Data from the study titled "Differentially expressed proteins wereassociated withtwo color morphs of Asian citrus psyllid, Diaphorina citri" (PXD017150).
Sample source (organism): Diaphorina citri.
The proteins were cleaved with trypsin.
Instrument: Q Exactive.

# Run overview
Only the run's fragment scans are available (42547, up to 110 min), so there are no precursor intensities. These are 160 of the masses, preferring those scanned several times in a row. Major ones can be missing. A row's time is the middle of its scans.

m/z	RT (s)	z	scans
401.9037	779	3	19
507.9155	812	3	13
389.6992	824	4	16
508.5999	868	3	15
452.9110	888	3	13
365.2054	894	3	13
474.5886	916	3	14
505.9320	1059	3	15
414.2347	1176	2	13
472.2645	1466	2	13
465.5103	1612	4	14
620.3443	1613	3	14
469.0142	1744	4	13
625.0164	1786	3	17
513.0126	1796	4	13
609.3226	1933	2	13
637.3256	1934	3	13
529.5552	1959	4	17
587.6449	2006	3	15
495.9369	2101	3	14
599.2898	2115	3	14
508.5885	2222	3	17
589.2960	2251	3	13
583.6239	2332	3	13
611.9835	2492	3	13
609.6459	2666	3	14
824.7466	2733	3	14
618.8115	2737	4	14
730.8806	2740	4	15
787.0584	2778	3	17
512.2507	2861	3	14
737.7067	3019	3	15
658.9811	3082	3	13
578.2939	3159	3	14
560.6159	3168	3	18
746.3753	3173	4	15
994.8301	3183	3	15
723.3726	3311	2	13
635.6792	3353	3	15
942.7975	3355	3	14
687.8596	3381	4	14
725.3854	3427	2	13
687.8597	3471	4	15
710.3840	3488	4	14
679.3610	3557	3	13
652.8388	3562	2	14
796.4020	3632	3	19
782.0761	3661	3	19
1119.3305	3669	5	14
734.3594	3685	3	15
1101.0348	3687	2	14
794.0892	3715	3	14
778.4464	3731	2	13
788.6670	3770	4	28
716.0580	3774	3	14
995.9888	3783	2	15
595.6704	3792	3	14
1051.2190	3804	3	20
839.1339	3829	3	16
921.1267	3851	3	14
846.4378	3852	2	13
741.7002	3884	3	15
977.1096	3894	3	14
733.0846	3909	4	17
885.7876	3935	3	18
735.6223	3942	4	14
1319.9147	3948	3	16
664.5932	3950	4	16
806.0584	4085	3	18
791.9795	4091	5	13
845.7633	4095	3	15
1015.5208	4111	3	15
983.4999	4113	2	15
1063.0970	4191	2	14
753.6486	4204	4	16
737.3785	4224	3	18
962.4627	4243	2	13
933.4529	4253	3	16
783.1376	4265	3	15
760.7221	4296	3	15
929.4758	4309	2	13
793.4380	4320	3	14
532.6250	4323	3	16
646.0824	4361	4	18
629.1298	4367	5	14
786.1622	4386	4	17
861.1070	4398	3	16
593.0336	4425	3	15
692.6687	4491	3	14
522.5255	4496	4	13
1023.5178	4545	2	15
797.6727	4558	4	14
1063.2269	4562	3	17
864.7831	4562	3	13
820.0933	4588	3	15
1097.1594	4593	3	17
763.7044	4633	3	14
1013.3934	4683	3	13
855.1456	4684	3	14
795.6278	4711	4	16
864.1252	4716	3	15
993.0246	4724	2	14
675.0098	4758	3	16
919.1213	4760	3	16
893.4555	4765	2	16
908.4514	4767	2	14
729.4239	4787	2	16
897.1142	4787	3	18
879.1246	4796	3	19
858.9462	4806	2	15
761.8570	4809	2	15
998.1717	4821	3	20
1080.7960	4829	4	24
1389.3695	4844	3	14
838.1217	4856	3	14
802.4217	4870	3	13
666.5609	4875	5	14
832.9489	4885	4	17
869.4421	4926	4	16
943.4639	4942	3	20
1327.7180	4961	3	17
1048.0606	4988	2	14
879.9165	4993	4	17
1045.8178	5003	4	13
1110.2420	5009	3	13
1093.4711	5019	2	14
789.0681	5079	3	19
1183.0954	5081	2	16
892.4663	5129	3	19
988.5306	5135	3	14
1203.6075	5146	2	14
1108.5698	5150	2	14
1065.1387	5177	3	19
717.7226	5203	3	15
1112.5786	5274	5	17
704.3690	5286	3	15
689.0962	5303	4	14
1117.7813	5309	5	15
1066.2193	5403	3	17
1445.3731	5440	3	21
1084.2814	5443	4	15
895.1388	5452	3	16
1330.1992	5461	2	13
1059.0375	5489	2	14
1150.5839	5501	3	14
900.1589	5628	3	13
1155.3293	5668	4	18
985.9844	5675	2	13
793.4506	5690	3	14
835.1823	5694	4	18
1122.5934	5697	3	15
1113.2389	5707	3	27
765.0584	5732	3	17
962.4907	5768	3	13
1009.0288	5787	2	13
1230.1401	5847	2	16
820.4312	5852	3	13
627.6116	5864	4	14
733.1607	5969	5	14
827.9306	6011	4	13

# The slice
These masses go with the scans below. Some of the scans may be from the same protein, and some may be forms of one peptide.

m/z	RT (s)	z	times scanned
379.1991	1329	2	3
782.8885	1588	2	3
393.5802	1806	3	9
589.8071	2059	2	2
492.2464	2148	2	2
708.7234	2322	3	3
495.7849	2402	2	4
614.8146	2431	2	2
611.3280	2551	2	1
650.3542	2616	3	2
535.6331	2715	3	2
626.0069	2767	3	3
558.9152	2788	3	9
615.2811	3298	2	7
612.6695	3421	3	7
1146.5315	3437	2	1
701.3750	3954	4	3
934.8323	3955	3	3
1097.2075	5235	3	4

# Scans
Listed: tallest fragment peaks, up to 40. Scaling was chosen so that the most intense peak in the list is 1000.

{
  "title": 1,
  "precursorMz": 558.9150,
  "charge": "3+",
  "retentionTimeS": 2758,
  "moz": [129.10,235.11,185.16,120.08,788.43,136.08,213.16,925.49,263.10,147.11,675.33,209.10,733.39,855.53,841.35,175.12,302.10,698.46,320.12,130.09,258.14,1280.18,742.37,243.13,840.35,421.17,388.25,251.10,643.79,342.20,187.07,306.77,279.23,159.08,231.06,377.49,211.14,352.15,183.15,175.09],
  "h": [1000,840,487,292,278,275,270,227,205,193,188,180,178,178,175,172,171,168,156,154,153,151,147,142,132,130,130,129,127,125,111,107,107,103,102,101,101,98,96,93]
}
Suggested sequence: no confident match

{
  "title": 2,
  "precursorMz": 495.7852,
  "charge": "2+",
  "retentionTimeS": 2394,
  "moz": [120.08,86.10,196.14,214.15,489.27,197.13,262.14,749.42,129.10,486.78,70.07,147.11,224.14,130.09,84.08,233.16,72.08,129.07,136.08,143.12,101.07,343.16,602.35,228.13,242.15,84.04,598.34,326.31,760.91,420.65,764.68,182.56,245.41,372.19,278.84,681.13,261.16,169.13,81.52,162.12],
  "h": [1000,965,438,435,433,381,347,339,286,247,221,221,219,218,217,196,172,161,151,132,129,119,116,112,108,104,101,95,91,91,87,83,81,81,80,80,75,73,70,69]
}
Suggested sequence: QIFLGGIDK [very strong]
Peak assignments: 147.11: y(1), 262.14: y(2), 489.27: y(5), 602.35: y(6), 749.42: y(7), 242.15: b(2), 129.10: y(1)-H2O, 130.09: y(1)-NH3, 224.14: b(2)-H2O, 372.19: b(3)-NH3, 101.07: a(1), 214.15: a(2), 486.78: parent-H2O^2, 228.13: internal LGG, 233.16: internal IF-CO, 261.16: internal IF, 343.16: internal GGID, 84.04: immonium Q-NH3, 84.08: immonium K-NH3, 86.10: immonium L/I, 120.08: immonium F

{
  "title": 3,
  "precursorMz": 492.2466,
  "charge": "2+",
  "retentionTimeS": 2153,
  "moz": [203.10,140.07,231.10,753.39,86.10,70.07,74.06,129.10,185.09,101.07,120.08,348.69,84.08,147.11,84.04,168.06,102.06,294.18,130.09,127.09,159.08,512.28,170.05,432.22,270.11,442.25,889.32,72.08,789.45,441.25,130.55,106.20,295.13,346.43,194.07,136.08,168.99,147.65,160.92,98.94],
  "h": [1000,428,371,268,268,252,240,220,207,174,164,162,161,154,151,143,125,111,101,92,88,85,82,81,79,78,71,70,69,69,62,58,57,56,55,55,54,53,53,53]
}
Suggested sequence: TEGPSAFFK [very strong]
Peak assignments: 147.11: y(1), 294.18: y(2), 441.25: y(3), 512.28: y(4), 348.69: y(6)^2, 753.39: y(7), 231.10: b(2), 129.10: y(1)-H2O, 130.09: y(1)-NH3, 270.11: b(3)-H2O, 74.06: a(1), 203.10: a(2), 159.08: internal SA, 185.09: internal PS, 70.07: immonium P, 84.04: immonium E-H2O, 84.08: immonium K-NH3, 102.06: immonium E, 120.08: immonium F

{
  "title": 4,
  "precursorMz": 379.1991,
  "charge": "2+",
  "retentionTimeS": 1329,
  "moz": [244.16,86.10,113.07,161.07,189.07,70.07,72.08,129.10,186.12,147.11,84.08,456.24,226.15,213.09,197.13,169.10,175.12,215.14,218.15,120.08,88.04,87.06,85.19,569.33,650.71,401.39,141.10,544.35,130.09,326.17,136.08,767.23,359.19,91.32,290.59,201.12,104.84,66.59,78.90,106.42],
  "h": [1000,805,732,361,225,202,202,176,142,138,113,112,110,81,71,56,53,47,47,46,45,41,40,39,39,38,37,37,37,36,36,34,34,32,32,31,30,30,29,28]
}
Suggested sequence: GMLPDPK [strong]
Peak assignments: 147.11: y(1), 244.16: y(2), 359.19: y(3), 456.24: y(4), 569.33: y(5), 189.07: b(2), 129.10: y(1)-H2O, 130.09: y(1)-NH3, 226.15: y(2)-H2O, 161.07: a(2), 213.09: internal PD, 326.17: internal LPD, 70.07: immonium P, 84.08: immonium K-NH3, 86.10: immonium L/I, 88.04: immonium D

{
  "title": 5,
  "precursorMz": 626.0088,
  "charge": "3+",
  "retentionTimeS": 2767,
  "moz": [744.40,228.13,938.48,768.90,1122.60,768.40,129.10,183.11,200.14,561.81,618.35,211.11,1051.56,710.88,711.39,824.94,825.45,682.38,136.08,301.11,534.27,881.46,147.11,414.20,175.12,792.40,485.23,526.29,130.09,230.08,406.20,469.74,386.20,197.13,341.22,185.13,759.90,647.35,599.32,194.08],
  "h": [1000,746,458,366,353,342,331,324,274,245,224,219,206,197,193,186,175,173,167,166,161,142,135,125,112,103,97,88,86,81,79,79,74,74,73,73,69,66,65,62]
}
Suggested sequence: LNLN[+0.9840]GGAIALGHPLGASGSR [very strong]
Peak assignments: 175.12: y(1), 406.20: y(4), 534.27: y(6), 647.35: y(7), 744.40: y(8), 881.46: y(9), 938.48: y(10), 469.74: y(10)^2, 1051.56: y(11), 526.29: y(11)^2, 1122.60: y(12), 561.81: y(12)^2, 618.35: y(13)^2, 682.38: y(15)^2, 710.88: y(16)^2, 768.40: y(17)^2, 824.94: y(18)^2, 228.13: b(2), 341.22: b(3), 825.45: b(9), 211.11: b(2)-NH3, 200.14: a(2), 185.13: internal AI, 230.08: internal N[+0.9840]GG, 301.11: internal N[+0.9840]GGA, 768.90: y(17)^2 13C

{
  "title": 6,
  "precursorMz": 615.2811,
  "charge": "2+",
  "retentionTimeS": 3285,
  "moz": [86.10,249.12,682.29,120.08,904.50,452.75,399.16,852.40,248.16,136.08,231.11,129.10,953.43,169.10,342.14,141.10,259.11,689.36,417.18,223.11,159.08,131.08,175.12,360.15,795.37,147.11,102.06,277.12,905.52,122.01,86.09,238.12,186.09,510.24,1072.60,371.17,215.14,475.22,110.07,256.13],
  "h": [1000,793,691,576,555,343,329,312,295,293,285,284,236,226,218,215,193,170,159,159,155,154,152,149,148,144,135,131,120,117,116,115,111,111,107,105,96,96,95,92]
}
Suggested sequence: EFTGLGDC[+45.9877]LTK [very strong]
Peak assignments: 147.11: y(1), 248.16: y(2), 510.24: y(4), 682.29: y(6), 795.37: y(7), 852.40: y(8), 953.43: y(9), 277.12: b(2), 129.10: y(1)-H2O, 259.11: b(2)-H2O, 360.15: b(3)-H2O, 417.18: b(4)-H2O, 102.06: a(1), 249.12: a(2), 131.08: internal TG-CO, 159.08: internal TG, 215.14: internal LT, 86.10: immonium L/I, 120.08: immonium F

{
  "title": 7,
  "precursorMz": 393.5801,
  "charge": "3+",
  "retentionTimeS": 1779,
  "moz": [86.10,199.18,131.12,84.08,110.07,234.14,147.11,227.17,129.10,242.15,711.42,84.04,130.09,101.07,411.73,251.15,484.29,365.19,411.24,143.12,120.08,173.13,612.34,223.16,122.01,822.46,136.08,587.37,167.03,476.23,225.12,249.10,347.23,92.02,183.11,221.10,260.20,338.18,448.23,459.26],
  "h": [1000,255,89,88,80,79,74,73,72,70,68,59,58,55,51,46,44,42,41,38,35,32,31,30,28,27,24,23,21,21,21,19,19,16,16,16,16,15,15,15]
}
Suggested sequence: LLLQVQHISK [very strong]
Peak assignments: 147.11: y(1), 234.14: y(2), 347.23: y(3), 484.29: y(4), 612.34: y(5), 711.42: y(6), 227.17: b(2), 129.10: y(1)-H2O, 130.09: y(1)-NH3, 411.24: y(7)-H2O^2, 411.73: y(7)-NH3^2, 199.18: a(2), 223.16: internal HI-CO, 242.15: internal LQ, 251.15: internal HI, 338.18: internal HIS, 365.19: internal VQH, 84.04: immonium Q-NH3, 84.08: immonium K-NH3, 86.10: immonium L/I, 101.07: immonium Q, 110.07: immonium H

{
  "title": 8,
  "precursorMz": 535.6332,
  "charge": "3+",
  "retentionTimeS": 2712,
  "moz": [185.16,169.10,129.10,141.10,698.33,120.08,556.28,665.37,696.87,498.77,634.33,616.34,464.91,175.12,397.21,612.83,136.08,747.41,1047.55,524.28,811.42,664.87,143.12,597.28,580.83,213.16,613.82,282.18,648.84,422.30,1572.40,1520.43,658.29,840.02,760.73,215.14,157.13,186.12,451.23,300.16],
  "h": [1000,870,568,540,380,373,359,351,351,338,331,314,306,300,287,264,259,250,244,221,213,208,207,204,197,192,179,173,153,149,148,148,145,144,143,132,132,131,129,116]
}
Suggested sequence: not identified

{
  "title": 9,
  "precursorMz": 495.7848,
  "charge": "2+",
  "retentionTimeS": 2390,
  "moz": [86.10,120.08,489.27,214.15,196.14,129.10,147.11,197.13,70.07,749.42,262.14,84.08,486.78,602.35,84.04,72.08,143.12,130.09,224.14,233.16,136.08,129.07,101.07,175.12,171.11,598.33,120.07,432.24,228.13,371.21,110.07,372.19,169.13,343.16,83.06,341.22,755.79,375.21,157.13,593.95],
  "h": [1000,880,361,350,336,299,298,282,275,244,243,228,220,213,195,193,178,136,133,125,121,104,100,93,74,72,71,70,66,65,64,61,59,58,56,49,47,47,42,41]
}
Same precursor as scan 2 and at about the same time. Shared peaks include scan 2's y(1), y(2), y(5), y(6) and y(7).
Suggested sequence: QIFLGGIDK [very strong]
Peak assignments: 147.11: y(1), 262.14: y(2), 432.24: y(4), 489.27: y(5), 602.35: y(6), 749.42: y(7), 375.21: y(7)^2, 129.10: y(1)-H2O, 130.09: y(1)-NH3, 224.14: b(2)-H2O, 371.21: b(3)-H2O, 372.19: b(3)-NH3, 598.33: b(6)-H2O, 101.07: a(1), 214.15: a(2), 486.78: parent-H2O^2, 143.12: internal LG-CO, 171.11: internal LG, 228.13: internal LGG, 341.22: internal LGGI, 343.16: internal GGID, 84.04: immonium Q-NH3, 84.08: immonium K-NH3, 86.10: immonium L/I, 120.08: immonium F

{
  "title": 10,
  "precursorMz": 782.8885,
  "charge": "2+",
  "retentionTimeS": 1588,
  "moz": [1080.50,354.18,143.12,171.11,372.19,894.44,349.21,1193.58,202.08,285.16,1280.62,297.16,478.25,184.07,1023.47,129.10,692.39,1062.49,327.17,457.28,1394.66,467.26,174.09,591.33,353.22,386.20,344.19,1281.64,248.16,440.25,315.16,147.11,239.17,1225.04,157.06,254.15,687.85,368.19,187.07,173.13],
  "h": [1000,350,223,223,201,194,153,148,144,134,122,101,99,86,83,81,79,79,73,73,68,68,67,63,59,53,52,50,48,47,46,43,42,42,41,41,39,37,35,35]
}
Suggested sequence: AVNSIGESDTLETTK [very strong]
Peak assignments: 147.11: y(1), 248.16: y(2), 349.21: y(3), 478.25: y(4), 591.33: y(5), 692.39: y(6), 894.44: y(8), 1080.50: y(10), 1193.58: y(11), 1280.62: y(12), 1394.66: y(13), 171.11: b(2), 285.16: b(3), 372.19: b(4), 129.10: y(1)-H2O, 1062.49: y(10)-H2O, 354.18: b(4)-H2O, 467.26: b(5)-H2O, 143.12: a(2), 344.19: a(4), 174.09: internal NS-CO, 184.07: internal NS-H2O, 187.07: internal GE, 202.08: internal NS, 297.16: internal NSI-H2O, 315.16: internal NSI

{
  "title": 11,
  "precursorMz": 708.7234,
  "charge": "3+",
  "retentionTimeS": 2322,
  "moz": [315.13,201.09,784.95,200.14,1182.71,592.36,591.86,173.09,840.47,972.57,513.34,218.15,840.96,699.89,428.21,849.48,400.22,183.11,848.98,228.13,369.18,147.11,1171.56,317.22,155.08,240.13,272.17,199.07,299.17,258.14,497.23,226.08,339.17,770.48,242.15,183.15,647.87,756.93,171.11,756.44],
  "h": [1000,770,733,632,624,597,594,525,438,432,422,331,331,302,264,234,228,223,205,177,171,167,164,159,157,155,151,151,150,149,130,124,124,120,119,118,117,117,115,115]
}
Suggested sequence: AENLQGLSEPITTKEPVVAK [very strong]
Peak assignments: 147.11: y(1), 218.15: y(2), 317.22: y(3), 513.34: y(5), 770.48: y(7), 972.57: y(9), 1182.71: y(11), 591.86: y(11)^2, 699.89: y(13)^2, 756.44: y(14)^2, 784.95: y(15)^2, 848.98: y(16)^2, 201.09: b(2), 315.13: b(3), 428.21: b(4), 200.14: y(2)-H2O, 647.87: y(12)-NH3^2, 840.47: y(16)-NH3^2, 173.09: a(2), 400.22: a(4), 171.11: internal GL, 228.13: internal NL, 240.13: internal KE-H2O, 242.15: internal LQ, 258.14: internal KE, 299.17: internal LQG, 592.36: y(11)^2 13C, 849.48: y(16)^2 13C

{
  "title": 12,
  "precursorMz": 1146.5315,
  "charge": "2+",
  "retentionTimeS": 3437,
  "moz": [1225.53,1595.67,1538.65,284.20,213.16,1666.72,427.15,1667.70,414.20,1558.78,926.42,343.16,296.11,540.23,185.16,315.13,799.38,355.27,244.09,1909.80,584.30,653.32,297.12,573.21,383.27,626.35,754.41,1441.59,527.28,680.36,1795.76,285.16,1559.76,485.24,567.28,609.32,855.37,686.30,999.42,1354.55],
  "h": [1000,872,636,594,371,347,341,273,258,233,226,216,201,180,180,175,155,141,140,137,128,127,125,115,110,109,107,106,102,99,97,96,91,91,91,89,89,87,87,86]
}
Suggested sequence: VIAVNEAGPSEPSDASDIIMC[+45.9877]K [very strong]
Peak assignments: 296.11: y(2), 427.15: y(3), 540.23: y(4), 653.32: y(5), 855.37: y(7), 926.42: y(8), 1225.53: y(11), 1354.55: y(12), 1441.59: y(13), 1538.65: y(14), 1595.67: y(15), 1666.72: y(16), 1795.76: y(17), 1909.80: y(18), 213.16: b(2), 284.20: b(3), 383.27: b(4), 626.35: b(6), 754.41: b(8), 609.32: b(6)-NH3, 680.36: b(7)-NH3, 185.16: a(2), 355.27: a(4), 244.09: internal NE, 285.16: internal AVN, 297.12: internal NEA-H2O, 315.13: internal NEA, 343.16: internal VNE, 414.20: internal AVNE, 573.21: internal PSDASD

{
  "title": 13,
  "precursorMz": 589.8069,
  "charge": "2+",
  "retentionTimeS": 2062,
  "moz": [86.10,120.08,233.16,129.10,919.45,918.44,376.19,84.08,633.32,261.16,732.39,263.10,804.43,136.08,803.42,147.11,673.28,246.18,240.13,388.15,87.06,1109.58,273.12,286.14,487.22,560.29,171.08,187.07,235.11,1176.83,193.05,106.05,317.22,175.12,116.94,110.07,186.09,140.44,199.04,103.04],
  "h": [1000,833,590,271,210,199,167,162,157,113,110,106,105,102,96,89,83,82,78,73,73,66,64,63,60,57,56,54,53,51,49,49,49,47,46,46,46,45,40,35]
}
Suggested sequence: LFDAVDSNAVK [very strong]
Peak assignments: 147.11: y(1), 246.18: y(2), 317.22: y(3), 633.32: y(6), 732.39: y(7), 803.42: y(8), 261.16: b(2), 376.19: b(3), 129.10: y(1)-H2O, 233.16: a(2), 186.09: internal NA, 187.07: internal DA, 235.11: internal FD-CO, 263.10: internal FD, 273.12: internal SNA, 286.14: internal DAV, 388.15: internal DSNA, 84.08: immonium K-NH3, 86.10: immonium L/I, 87.06: immonium N, 120.08: immonium F

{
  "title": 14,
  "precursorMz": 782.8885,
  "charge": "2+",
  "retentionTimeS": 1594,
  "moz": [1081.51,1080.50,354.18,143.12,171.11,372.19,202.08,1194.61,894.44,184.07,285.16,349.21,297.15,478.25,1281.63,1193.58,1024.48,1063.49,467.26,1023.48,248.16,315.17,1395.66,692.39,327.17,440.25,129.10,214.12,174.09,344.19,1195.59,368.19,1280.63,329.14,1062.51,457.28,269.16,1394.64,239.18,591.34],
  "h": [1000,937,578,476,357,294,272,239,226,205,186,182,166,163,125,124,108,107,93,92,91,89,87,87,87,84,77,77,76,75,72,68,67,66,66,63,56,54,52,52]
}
The same precursor as scan 10 and at about the same time. The peaks in common include that scan's y(3), y(4), y(5), y(6), y(8), y(10), y(11) and y(12).
Suggested sequence: AVNSIGESDTLETTK [very strong]
Peak assignments: 248.16: y(2), 349.21: y(3), 478.25: y(4), 591.34: y(5), 692.39: y(6), 894.44: y(8), 1023.48: y(9), 1080.50: y(10), 1193.58: y(11), 1280.63: y(12), 171.11: b(2), 285.16: b(3), 372.19: b(4), 129.10: y(1)-H2O, 1062.51: y(10)-H2O, 354.18: b(4)-H2O, 467.26: b(5)-H2O, 143.12: a(2), 344.19: a(4), 174.09: internal NS-CO, 184.07: internal NS-H2O, 202.08: internal NS, 214.12: internal VN, 297.15: internal NSI-H2O, 315.17: internal NSI, 1024.48: y(9) 13C, 1081.51: y(10) 13C

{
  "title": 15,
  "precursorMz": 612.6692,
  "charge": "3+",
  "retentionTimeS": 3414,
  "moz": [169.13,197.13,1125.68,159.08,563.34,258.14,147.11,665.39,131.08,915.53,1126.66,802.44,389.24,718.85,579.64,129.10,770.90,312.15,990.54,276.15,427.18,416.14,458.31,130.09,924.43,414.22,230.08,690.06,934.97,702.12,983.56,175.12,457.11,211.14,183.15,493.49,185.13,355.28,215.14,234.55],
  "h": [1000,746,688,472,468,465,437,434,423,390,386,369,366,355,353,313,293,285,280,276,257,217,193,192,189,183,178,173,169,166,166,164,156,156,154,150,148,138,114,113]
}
Suggested sequence: VPVDDGGAPILHYIIEK [very strong]
Peak assignments: 147.11: y(1), 276.15: y(2), 389.24: y(3), 665.39: y(5), 802.44: y(6), 915.53: y(7), 1125.68: y(9), 563.34: y(9)^2, 770.90: y(14)^2, 579.64: y(16)^3, 197.13: b(2), 129.10: y(1)-H2O, 130.09: y(1)-NH3, 258.14: y(2)-H2O, 169.13: a(2), 183.15: internal PI-CO, 211.14: internal PI, 230.08: internal DGG, 312.15: internal PVD, 414.22: internal LHY, 427.18: internal PVDD

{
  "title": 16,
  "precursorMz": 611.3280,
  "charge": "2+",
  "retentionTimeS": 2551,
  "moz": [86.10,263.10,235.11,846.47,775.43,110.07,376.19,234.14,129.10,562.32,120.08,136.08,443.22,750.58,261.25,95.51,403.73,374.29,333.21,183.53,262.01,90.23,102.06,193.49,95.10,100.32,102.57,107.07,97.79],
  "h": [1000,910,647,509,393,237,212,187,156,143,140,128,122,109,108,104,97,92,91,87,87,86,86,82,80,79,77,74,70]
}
Suggested sequence: DFIAGGVSAAVSK [very strong]
Peak assignments: 234.14: y(2), 333.21: y(3), 562.32: y(6), 775.43: y(9), 846.47: y(10), 263.10: b(2), 376.19: b(3), 129.10: y(1)-H2O, 235.11: a(2), 86.10: immonium L/I, 120.08: immonium F

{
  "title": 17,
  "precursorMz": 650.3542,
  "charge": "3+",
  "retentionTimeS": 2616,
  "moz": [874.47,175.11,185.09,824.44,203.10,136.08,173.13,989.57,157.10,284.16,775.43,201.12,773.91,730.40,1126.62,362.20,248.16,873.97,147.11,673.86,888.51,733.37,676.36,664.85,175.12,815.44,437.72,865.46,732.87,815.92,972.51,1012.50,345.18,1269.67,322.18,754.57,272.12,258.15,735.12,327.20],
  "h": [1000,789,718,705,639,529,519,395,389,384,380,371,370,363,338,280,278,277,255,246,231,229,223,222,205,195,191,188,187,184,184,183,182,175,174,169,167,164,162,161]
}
Suggested sequence: TTVTSIGYHTIVNTVNTK [strong]
Peak assignments: 147.11: y(1), 248.16: y(2), 362.20: y(3), 676.36: y(6), 775.43: y(7), 888.51: y(8), 989.57: y(9), 1126.62: y(10), 673.86: y(12)^2, 730.40: y(13)^2, 773.91: y(14)^2, 824.44: y(15)^2, 873.97: y(16)^2, 203.10: b(2), 345.18: y(3)-NH3, 664.85: y(12)-H2O^2, 815.44: y(15)-H2O^2, 815.92: y(15)-NH3^2, 865.46: y(16)-NH3^2, 185.09: b(2)-H2O, 284.16: b(3)-H2O, 175.11: a(2), 173.13: internal TV-CO, 201.12: internal TV, 258.15: internal SIG, 327.20: internal IVN, 136.08: immonium Y

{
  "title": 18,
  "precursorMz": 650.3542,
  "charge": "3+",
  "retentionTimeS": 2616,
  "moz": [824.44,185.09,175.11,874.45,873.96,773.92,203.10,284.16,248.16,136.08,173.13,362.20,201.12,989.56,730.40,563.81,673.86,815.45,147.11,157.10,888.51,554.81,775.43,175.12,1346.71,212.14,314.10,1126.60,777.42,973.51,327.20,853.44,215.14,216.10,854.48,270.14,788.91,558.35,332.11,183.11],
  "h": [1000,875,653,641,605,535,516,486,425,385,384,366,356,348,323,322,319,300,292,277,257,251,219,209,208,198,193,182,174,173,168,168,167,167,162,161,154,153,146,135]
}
The same precursor as scan 17 and at about the same time. Shared peaks include scan 17's y(7), y(8), y(9), y(12)^2, y(13)^2, y(14)^2, y(15)^2 and y(16)^2.
Suggested sequence: TTVTSIGYHTIVNTVNTK [strong]
Peak assignments: 147.11: y(1), 248.16: y(2), 362.20: y(3), 775.43: y(7), 888.51: y(8), 989.56: y(9), 563.81: y(10)^2, 1346.71: y(12), 673.86: y(12)^2, 730.40: y(13)^2, 773.92: y(14)^2, 824.44: y(15)^2, 873.96: y(16)^2, 203.10: b(2), 554.81: y(10)-H2O^2, 815.45: y(15)-H2O^2, 185.09: b(2)-H2O, 284.16: b(3)-H2O, 175.11: a(2), 173.13: internal TV-CO, 183.11: internal TV-H2O, 201.12: internal TV, 215.14: internal TI, 216.10: internal NT, 327.20: internal IVN, 136.08: immonium Y

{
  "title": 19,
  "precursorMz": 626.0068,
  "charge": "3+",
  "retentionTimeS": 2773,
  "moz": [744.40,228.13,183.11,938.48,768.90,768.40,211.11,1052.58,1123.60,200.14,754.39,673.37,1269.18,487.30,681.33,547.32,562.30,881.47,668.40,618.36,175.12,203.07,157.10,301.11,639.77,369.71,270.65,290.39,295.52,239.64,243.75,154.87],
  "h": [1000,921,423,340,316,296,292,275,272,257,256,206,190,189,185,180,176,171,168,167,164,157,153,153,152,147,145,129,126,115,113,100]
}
Same precursor as scan 5 and at about the same time. Recurring here: that scan's b(2), y(1), y(8), y(9), y(10), y(13)^2 and y(17)^2.
Suggested sequence: LNLN[+0.9840]GGAIALGHPLGASGSR [strong]
Peak assignments: 175.12: y(1), 744.40: y(8), 881.47: y(9), 938.48: y(10), 618.36: y(13)^2, 768.40: y(17)^2, 228.13: b(2), 673.37: y(15)-H2O^2, 211.11: b(2)-NH3, 200.14: a(2), 301.11: internal N[+0.9840]GGA, 768.90: y(17)^2 13C

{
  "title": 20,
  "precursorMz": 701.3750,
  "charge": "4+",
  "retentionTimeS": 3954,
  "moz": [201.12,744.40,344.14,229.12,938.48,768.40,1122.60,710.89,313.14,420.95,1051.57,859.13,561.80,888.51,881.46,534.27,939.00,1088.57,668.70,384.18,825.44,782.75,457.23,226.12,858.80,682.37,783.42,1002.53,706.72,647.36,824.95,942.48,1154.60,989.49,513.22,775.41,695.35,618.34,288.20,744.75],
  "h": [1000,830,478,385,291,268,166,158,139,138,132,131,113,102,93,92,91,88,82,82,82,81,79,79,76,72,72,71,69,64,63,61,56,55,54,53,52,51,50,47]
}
Compared with scan 5, the neutral mass is about 926.47 Da heavier. Recurring here: that scan's y(11), y(12), y(12)^2, y(13)^2, y(15)^2, y(16)^2, y(17)^2 and y(18)^2. Moved by the same mass: that scan's b(2) to 1154.60 (b(10) here).
Suggested sequence: DLDLDINKLNLN[+0.9840]GGAIALGHPLGASGSR [very strong]
Peak assignments: 534.27: y(6), 647.36: y(7), 744.40: y(8), 881.46: y(9), 938.48: y(10), 1051.57: y(11), 1122.60: y(12), 561.80: y(12)^2, 618.34: y(13)^2, 682.37: y(15)^2, 710.89: y(16)^2, 768.40: y(17)^2, 824.95: y(18)^2, 668.70: y(21)^3, 706.72: y(22)^3, 782.75: y(24)^3, 858.80: y(26)^3, 229.12: b(2), 344.14: b(3), 457.23: b(4), 1154.60: b(10), 201.12: a(2), 859.13: y(26)^3 13C

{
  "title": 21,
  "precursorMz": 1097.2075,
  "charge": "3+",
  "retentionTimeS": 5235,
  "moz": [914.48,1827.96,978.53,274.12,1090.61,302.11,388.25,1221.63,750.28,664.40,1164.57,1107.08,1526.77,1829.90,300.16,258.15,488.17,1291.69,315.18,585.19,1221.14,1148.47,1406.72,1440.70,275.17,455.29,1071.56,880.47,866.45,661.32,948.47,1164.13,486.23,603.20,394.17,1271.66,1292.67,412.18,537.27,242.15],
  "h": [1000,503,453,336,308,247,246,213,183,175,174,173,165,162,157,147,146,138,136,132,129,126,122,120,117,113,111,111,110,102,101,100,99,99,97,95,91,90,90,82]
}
Suggested sequence: DWGEDFVDLAWKPPLNDGGSPITDYIIQK [very strong]
Peak assignments: 275.17: y(2), 388.25: y(3), 664.40: y(5), 880.47: y(7), 1090.61: y(9), 1291.69: y(12), 1406.72: y(13), 1827.96: y(17), 914.48: y(17)^2, 978.53: y(18)^2, 1071.56: y(19)^2, 1107.08: y(20)^2, 1221.14: y(22)^2, 302.11: b(2), 488.17: b(4), 603.20: b(5), 750.28: b(6), 1148.47: b(10), 258.15: y(2)-NH3, 585.19: b(5)-H2O, 274.12: a(2), 242.15: internal IQ, 300.16: internal DLA, 315.18: internal WK, 486.23: internal DLAW, 537.27: internal PPLND, 1221.63: y(22)^2 13C

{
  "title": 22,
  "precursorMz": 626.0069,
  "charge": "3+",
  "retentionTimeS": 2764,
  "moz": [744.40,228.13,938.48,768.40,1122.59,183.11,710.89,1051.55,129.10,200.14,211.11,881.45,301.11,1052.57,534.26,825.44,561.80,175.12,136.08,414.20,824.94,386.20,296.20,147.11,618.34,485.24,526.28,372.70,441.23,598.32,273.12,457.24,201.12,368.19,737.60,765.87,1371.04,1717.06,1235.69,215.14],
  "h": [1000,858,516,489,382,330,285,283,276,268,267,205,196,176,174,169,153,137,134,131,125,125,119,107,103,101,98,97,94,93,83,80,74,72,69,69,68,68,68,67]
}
Same precursor as scan 19 and at about the same time. Recurring here: scan 19's b(2), y(1), y(8), y(9), y(10), y(13)^2 and y(17)^2.
Suggested sequence: LNLN[+0.9840]GGAIALGHPLGASGSR [very strong]
Peak assignments: 175.12: y(1), 534.26: y(6), 744.40: y(8), 372.70: y(8)^2, 881.45: y(9), 441.23: y(9)^2, 938.48: y(10), 1051.55: y(11), 526.28: y(11)^2, 1122.59: y(12), 561.80: y(12)^2, 1235.69: y(13), 618.34: y(13)^2, 710.89: y(16)^2, 768.40: y(17)^2, 824.94: y(18)^2, 228.13: b(2), 825.44: b(9), 211.11: b(2)-NH3, 200.14: a(2), 273.12: internal GASG, 301.11: internal N[+0.9840]GGA

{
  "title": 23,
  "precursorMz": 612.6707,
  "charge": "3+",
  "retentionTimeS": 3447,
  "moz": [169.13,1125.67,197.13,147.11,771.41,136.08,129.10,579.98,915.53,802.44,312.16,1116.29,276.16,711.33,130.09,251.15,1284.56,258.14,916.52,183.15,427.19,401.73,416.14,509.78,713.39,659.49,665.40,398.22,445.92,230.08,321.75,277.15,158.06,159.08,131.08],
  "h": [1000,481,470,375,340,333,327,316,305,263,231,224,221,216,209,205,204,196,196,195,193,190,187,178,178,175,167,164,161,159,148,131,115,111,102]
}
Same precursor as scan 15. The peaks in common include that scan's b(2), y(1), y(2), y(6), y(7) and y(9).
Suggested sequence: VPVDDGGAPILHYIIEK [very strong]
Peak assignments: 147.11: y(1), 276.16: y(2), 802.44: y(6), 401.73: y(6)^2, 915.53: y(7), 1125.67: y(9), 713.39: y(13)^2, 197.13: b(2), 711.33: b(8), 129.10: y(1)-H2O, 130.09: y(1)-NH3, 258.14: y(2)-H2O, 169.13: a(2), 230.08: internal DGG, 251.15: internal LH, 277.15: internal YI, 312.16: internal PVD, 427.19: internal PVDD, 136.08: immonium Y

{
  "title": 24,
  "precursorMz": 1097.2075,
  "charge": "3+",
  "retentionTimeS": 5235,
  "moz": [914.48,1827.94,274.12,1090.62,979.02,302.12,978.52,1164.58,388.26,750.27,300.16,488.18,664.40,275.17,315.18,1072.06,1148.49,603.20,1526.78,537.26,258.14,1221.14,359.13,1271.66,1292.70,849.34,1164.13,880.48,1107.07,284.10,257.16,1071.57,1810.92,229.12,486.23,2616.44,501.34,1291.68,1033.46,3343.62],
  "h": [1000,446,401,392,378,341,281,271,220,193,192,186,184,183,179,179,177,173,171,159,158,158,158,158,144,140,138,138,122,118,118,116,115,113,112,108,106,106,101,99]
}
The same precursor as scan 21 and at about the same time. Shared peaks include that scan's y(9), y(12), y(17), y(17)^2, y(18)^2, y(19)^2, y(20)^2 and y(22)^2.
Suggested sequence: DWGEDFVDLAWKPPLNDGGSPITDYIIQK [very strong]
Peak assignments: 275.17: y(2), 388.26: y(3), 501.34: y(4), 664.40: y(5), 880.48: y(7), 1090.62: y(9), 1291.68: y(12), 1827.94: y(17), 914.48: y(17)^2, 978.52: y(18)^2, 1071.57: y(19)^2, 1107.07: y(20)^2, 1221.14: y(22)^2, 302.12: b(2), 359.13: b(3), 488.18: b(4), 603.20: b(5), 750.27: b(6), 849.34: b(7), 1148.49: b(10), 257.16: y(2)-H2O, 258.14: y(2)-NH3, 1810.92: y(17)-NH3, 284.10: b(2)-H2O, 274.12: a(2), 229.12: internal DL, 300.16: internal DLA, 315.18: internal WK, 486.23: internal DLAW, 537.26: internal PPLND, 979.02: y(18)^2 13C

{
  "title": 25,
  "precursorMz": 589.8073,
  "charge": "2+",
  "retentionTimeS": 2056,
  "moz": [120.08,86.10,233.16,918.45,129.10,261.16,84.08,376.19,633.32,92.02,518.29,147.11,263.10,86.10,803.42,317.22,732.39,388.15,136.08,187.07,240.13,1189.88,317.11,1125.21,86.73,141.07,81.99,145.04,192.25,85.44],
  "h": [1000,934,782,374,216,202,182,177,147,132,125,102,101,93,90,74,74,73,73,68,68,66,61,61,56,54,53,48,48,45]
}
Same precursor as scan 13 and at about the same time. The peaks in common include scan 13's b(2), b(3), y(1), y(3), y(6) and y(7).
Suggested sequence: LFDAVDSNAVK [very strong]
Peak assignments: 147.11: y(1), 317.22: y(3), 518.29: y(5), 633.32: y(6), 732.39: y(7), 918.45: y(9), 261.16: b(2), 376.19: b(3), 129.10: y(1)-H2O, 233.16: a(2), 187.07: internal DA, 263.10: internal FD, 317.11: internal DSN, 388.15: internal DSNA, 84.08: immonium K-NH3, 86.10: immonium L/I, 120.08: immonium F

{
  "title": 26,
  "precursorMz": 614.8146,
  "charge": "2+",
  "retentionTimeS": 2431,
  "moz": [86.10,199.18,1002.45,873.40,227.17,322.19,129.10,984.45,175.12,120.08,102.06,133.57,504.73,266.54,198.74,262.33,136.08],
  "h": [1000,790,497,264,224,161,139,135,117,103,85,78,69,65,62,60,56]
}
Suggested sequence: LLEGTTYEFR [strong]
Peak assignments: 175.12: y(1), 322.19: y(2), 873.40: y(7), 1002.45: y(8), 227.17: b(2), 984.45: y(8)-H2O, 199.18: a(2), 86.10: immonium L/I, 102.06: immonium E, 120.08: immonium F, 136.08: immonium Y

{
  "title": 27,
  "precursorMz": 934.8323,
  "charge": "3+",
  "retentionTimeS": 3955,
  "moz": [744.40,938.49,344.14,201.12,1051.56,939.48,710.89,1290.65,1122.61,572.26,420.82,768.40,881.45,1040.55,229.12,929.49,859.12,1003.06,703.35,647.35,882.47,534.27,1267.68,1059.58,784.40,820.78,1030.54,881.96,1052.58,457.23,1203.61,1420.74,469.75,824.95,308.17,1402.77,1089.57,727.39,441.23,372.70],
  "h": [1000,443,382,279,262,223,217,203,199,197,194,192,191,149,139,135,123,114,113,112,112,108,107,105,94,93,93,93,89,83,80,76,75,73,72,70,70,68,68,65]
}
The same neutral mass as scan 20, at another charge and at about the same time. Shared peaks include that scan's y(8), y(9), y(10), y(11), y(12), y(16)^2, y(17)^2 and y(18)^2.
Suggested sequence: DLDLDINKLNLN[+0.9840]GGAIALGHPLGASGSR [very strong]
Peak assignments: 534.27: y(6), 647.35: y(7), 744.40: y(8), 372.70: y(8)^2, 881.45: y(9), 441.23: y(9)^2, 938.49: y(10), 469.75: y(10)^2, 1051.56: y(11), 1122.61: y(12), 710.89: y(16)^2, 768.40: y(17)^2, 824.95: y(18)^2, 881.96: y(19)^2, 1059.58: y(22)^2, 229.12: b(2), 344.14: b(3), 457.23: b(4), 572.26: b(5), 1040.55: b(9), 1267.68: b(11), 784.40: b(15)^2, 727.39: y(8)-NH3, 1402.77: y(16)-H2O, 929.49: y(20)-H2O^2, 201.12: a(2), 308.17: internal LGH, 882.47: y(19)^2 13C

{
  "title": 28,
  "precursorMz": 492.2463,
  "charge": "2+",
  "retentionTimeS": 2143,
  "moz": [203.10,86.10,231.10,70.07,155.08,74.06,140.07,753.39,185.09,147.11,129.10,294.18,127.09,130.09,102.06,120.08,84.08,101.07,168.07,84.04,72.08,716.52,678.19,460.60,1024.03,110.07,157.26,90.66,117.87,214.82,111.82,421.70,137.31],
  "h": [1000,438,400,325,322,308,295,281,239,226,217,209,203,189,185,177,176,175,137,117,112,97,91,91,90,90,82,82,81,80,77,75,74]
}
The same precursor as scan 3 and at about the same time. Recurring here: that scan's b(2), y(1), y(2) and y(7).
Suggested sequence: TEGPSAFFK [strong]
Peak assignments: 147.11: y(1), 294.18: y(2), 753.39: y(7), 231.10: b(2), 129.10: y(1)-H2O, 130.09: y(1)-NH3, 74.06: a(1), 203.10: a(2), 127.09: internal GP-CO, 155.08: internal GP, 185.09: internal PS, 70.07: immonium P, 84.04: immonium E-H2O, 84.08: immonium K-NH3, 102.06: immonium E, 120.08: immonium F

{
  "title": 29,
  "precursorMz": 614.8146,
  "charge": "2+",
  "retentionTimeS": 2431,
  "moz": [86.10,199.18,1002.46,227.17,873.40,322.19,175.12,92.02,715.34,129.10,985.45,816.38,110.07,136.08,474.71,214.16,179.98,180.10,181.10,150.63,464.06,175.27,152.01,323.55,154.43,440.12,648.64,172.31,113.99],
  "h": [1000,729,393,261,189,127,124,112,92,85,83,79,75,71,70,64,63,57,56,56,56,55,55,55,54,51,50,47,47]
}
The same precursor as scan 26 and at about the same time. Recurring here: scan 26's b(2), y(1), y(2), y(7) and y(8).
Suggested sequence: LLEGTTYEFR [very strong]
Peak assignments: 175.12: y(1), 322.19: y(2), 715.34: y(5), 816.38: y(6), 873.40: y(7), 1002.46: y(8), 227.17: b(2), 199.18: a(2), 86.10: immonium L/I, 136.08: immonium Y

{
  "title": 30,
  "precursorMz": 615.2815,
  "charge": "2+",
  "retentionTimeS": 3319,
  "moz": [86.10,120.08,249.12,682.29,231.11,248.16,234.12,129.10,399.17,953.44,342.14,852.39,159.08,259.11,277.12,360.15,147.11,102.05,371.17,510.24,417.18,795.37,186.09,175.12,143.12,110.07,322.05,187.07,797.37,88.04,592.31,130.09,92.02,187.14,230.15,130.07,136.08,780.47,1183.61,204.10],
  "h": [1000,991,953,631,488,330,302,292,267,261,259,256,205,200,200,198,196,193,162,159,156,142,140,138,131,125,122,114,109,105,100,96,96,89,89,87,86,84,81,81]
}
Same precursor as scan 6. Recurring here: scan 6's b(2), y(1), y(2), y(4), y(6), y(7), y(8) and y(9).
Suggested sequence: EFTGLGDC[+45.9877]LTK [very strong]
Peak assignments: 147.11: y(1), 248.16: y(2), 510.24: y(4), 682.29: y(6), 795.37: y(7), 852.39: y(8), 953.44: y(9), 277.12: b(2), 129.10: y(1)-H2O, 130.09: y(1)-NH3, 230.15: y(2)-H2O, 259.11: b(2)-H2O, 360.15: b(3)-H2O, 417.18: b(4)-H2O, 102.05: a(1), 249.12: a(2), 159.08: internal TG, 322.05: internal GDC[+45.9877], 86.10: immonium L/I, 88.04: immonium D, 120.08: immonium F

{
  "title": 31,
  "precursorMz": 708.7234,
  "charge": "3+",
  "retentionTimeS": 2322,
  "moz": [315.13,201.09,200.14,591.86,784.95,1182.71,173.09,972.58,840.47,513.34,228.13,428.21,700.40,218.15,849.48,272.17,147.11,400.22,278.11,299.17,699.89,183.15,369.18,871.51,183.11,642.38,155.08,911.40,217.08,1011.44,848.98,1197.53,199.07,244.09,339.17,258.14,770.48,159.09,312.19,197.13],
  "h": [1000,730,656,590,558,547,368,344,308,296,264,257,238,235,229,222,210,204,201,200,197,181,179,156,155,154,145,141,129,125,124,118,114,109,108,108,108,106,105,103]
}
The same precursor as scan 11 and at about the same time. Recurring here: that scan's y(5), y(7), y(9), y(11), y(11)^2, y(13)^2, y(15)^2 and y(16)^2.
Suggested sequence: AENLQGLSEPITTKEPVVAK [very strong]
Peak assignments: 147.11: y(1), 218.15: y(2), 513.34: y(5), 642.38: y(6), 770.48: y(7), 871.51: y(8), 972.58: y(9), 1182.71: y(11), 591.86: y(11)^2, 699.89: y(13)^2, 784.95: y(15)^2, 848.98: y(16)^2, 201.09: b(2), 315.13: b(3), 428.21: b(4), 200.14: y(2)-H2O, 840.47: y(16)-NH3^2, 173.09: a(2), 400.22: a(4), 197.13: internal PV, 199.07: internal SE-H2O, 217.08: internal SE, 228.13: internal NL, 244.09: internal EN, 258.14: internal KE, 299.17: internal LQG, 312.19: internal PIT, 700.40: y(13)^2 13C, 849.48: y(16)^2 13C

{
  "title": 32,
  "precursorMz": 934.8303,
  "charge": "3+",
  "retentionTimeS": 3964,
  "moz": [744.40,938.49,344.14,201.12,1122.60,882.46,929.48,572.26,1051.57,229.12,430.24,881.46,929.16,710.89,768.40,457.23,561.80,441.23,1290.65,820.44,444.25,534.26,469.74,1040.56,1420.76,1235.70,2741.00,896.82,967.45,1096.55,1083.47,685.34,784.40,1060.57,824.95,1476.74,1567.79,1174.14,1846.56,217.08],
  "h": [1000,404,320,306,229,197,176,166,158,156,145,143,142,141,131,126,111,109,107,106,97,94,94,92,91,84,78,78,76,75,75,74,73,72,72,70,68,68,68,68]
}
Same neutral mass as scan 20, in a different charge state and at about the same time. Recurring here: that scan's y(9), y(10), y(11), y(12), y(12)^2, y(16)^2, y(17)^2 and y(18)^2.
Suggested sequence: DLDLDINKLNLN[+0.9840]GGAIALGHPLGASGSR [very strong]
Peak assignments: 534.26: y(6), 744.40: y(8), 881.46: y(9), 441.23: y(9)^2, 938.49: y(10), 469.74: y(10)^2, 1051.57: y(11), 1122.60: y(12), 561.80: y(12)^2, 1235.70: y(13), 1420.76: y(16), 710.89: y(16)^2, 768.40: y(17)^2, 824.95: y(18)^2, 229.12: b(2), 344.14: b(3), 457.23: b(4), 572.26: b(5), 685.34: b(6), 1040.56: b(9), 1567.79: b(15), 784.40: b(15)^2, 201.12: a(2), 929.16: parent-NH3^3

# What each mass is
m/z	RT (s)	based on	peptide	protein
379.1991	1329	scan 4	GMLPDPK	ADP/ATP translocase (A0A1S4EJU2)
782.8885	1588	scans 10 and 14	AVNSIGESDTLETTK	Twitchin-like (A0A3Q0J0B2)
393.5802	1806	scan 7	LLLQVQHISK	ADP/ATP translocase (A0A1S4EJU2)
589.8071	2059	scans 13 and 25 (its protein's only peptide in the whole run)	LFDAVDSNAVK	LOW QUALITY PROTEIN: homeobox protein 2-like (A0A3Q0J9Q9) (rests on one peptide)
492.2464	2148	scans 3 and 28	TEGPSAFFK	ADP/ATP translocase (A0A1S4EJU2)
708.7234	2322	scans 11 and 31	AENLQGLSEPITTKEPVVAK	Twitchin-like (A0A3Q0J0B2)
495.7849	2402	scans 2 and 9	QIFLGGIDK	ADP/ATP translocase (A0A1S4EJU2)
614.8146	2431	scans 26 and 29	LLEGTTYEFR	Twitchin-like (A0A3Q0J0B2)
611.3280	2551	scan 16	DFIAGGVSAAVSK	ADP/ATP translocase (A0A1S4EJU2)
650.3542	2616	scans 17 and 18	TTVTSIGYHTIVNTVNTK	Twitchin-like (A0A3Q0J0B2)
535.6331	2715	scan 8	unassigned	-
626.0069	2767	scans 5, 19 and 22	LNLN[+0.9840]GGAIALGHPLGASGSR	3-ketoacyl-CoA thiolase, mitochondrial isoform X1 (A0A1S3DBF4)
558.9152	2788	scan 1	unassigned	-
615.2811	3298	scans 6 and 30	EFTGLGDC[+45.9877]LTK	ADP/ATP translocase (A0A1S4EJU2)
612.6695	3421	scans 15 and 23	VPVDDGGAPILHYIIEK	Twitchin-like (A0A3Q0J0B2)
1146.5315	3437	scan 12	VIAVNEAGPSEPSDASDIIMC[+45.9877]K	Twitchin-like (A0A3Q0J0B2)
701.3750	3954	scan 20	DLDLDINKLNLN[+0.9840]GGAIALGHPLGASGSR	3-ketoacyl-CoA thiolase, mitochondrial isoform X1 (A0A1S3DBF4)
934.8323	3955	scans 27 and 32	DLDLDINKLNLN[+0.9840]GGAIALGHPLGASGSR	3-ketoacyl-CoA thiolase, mitochondrial isoform X1 (A0A1S3DBF4)
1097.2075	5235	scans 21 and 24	DWGEDFVDLAWKPPLNDGGSPITDYIIQK	Twitchin-like (A0A3Q0J0B2)

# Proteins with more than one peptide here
- Scans 2, 3, 4, 6, 7, 9, 16, 28 and 30: 6 peptides of ADP/ATP translocase (LOC103516169, A0A1S4EJU2). These scans cover residues 27-39, 50-59, 98-106, 153-163, 200-206 and 264-272 of its 293 residues.
- Scans 5, 19, 20, 22, 27 and 32: 2 peptides of 3-ketoacyl-CoA thiolase, mitochondrial isoform X1 (LOC103514425, A0A1S3DBF4). These scans cover residues 335-362 of its 398 residues.
- Scans 10, 11, 12, 14, 15, 17, 18, 21, 23, 24, 26, 29 and 31: 7 peptides of Twitchin-like (LOC113468864, A0A3Q0J0B2). These scans cover residues 79-95, 131-145, 166-194, 230-251, 304-321, 418-427 and 430-449 of its 466 residues.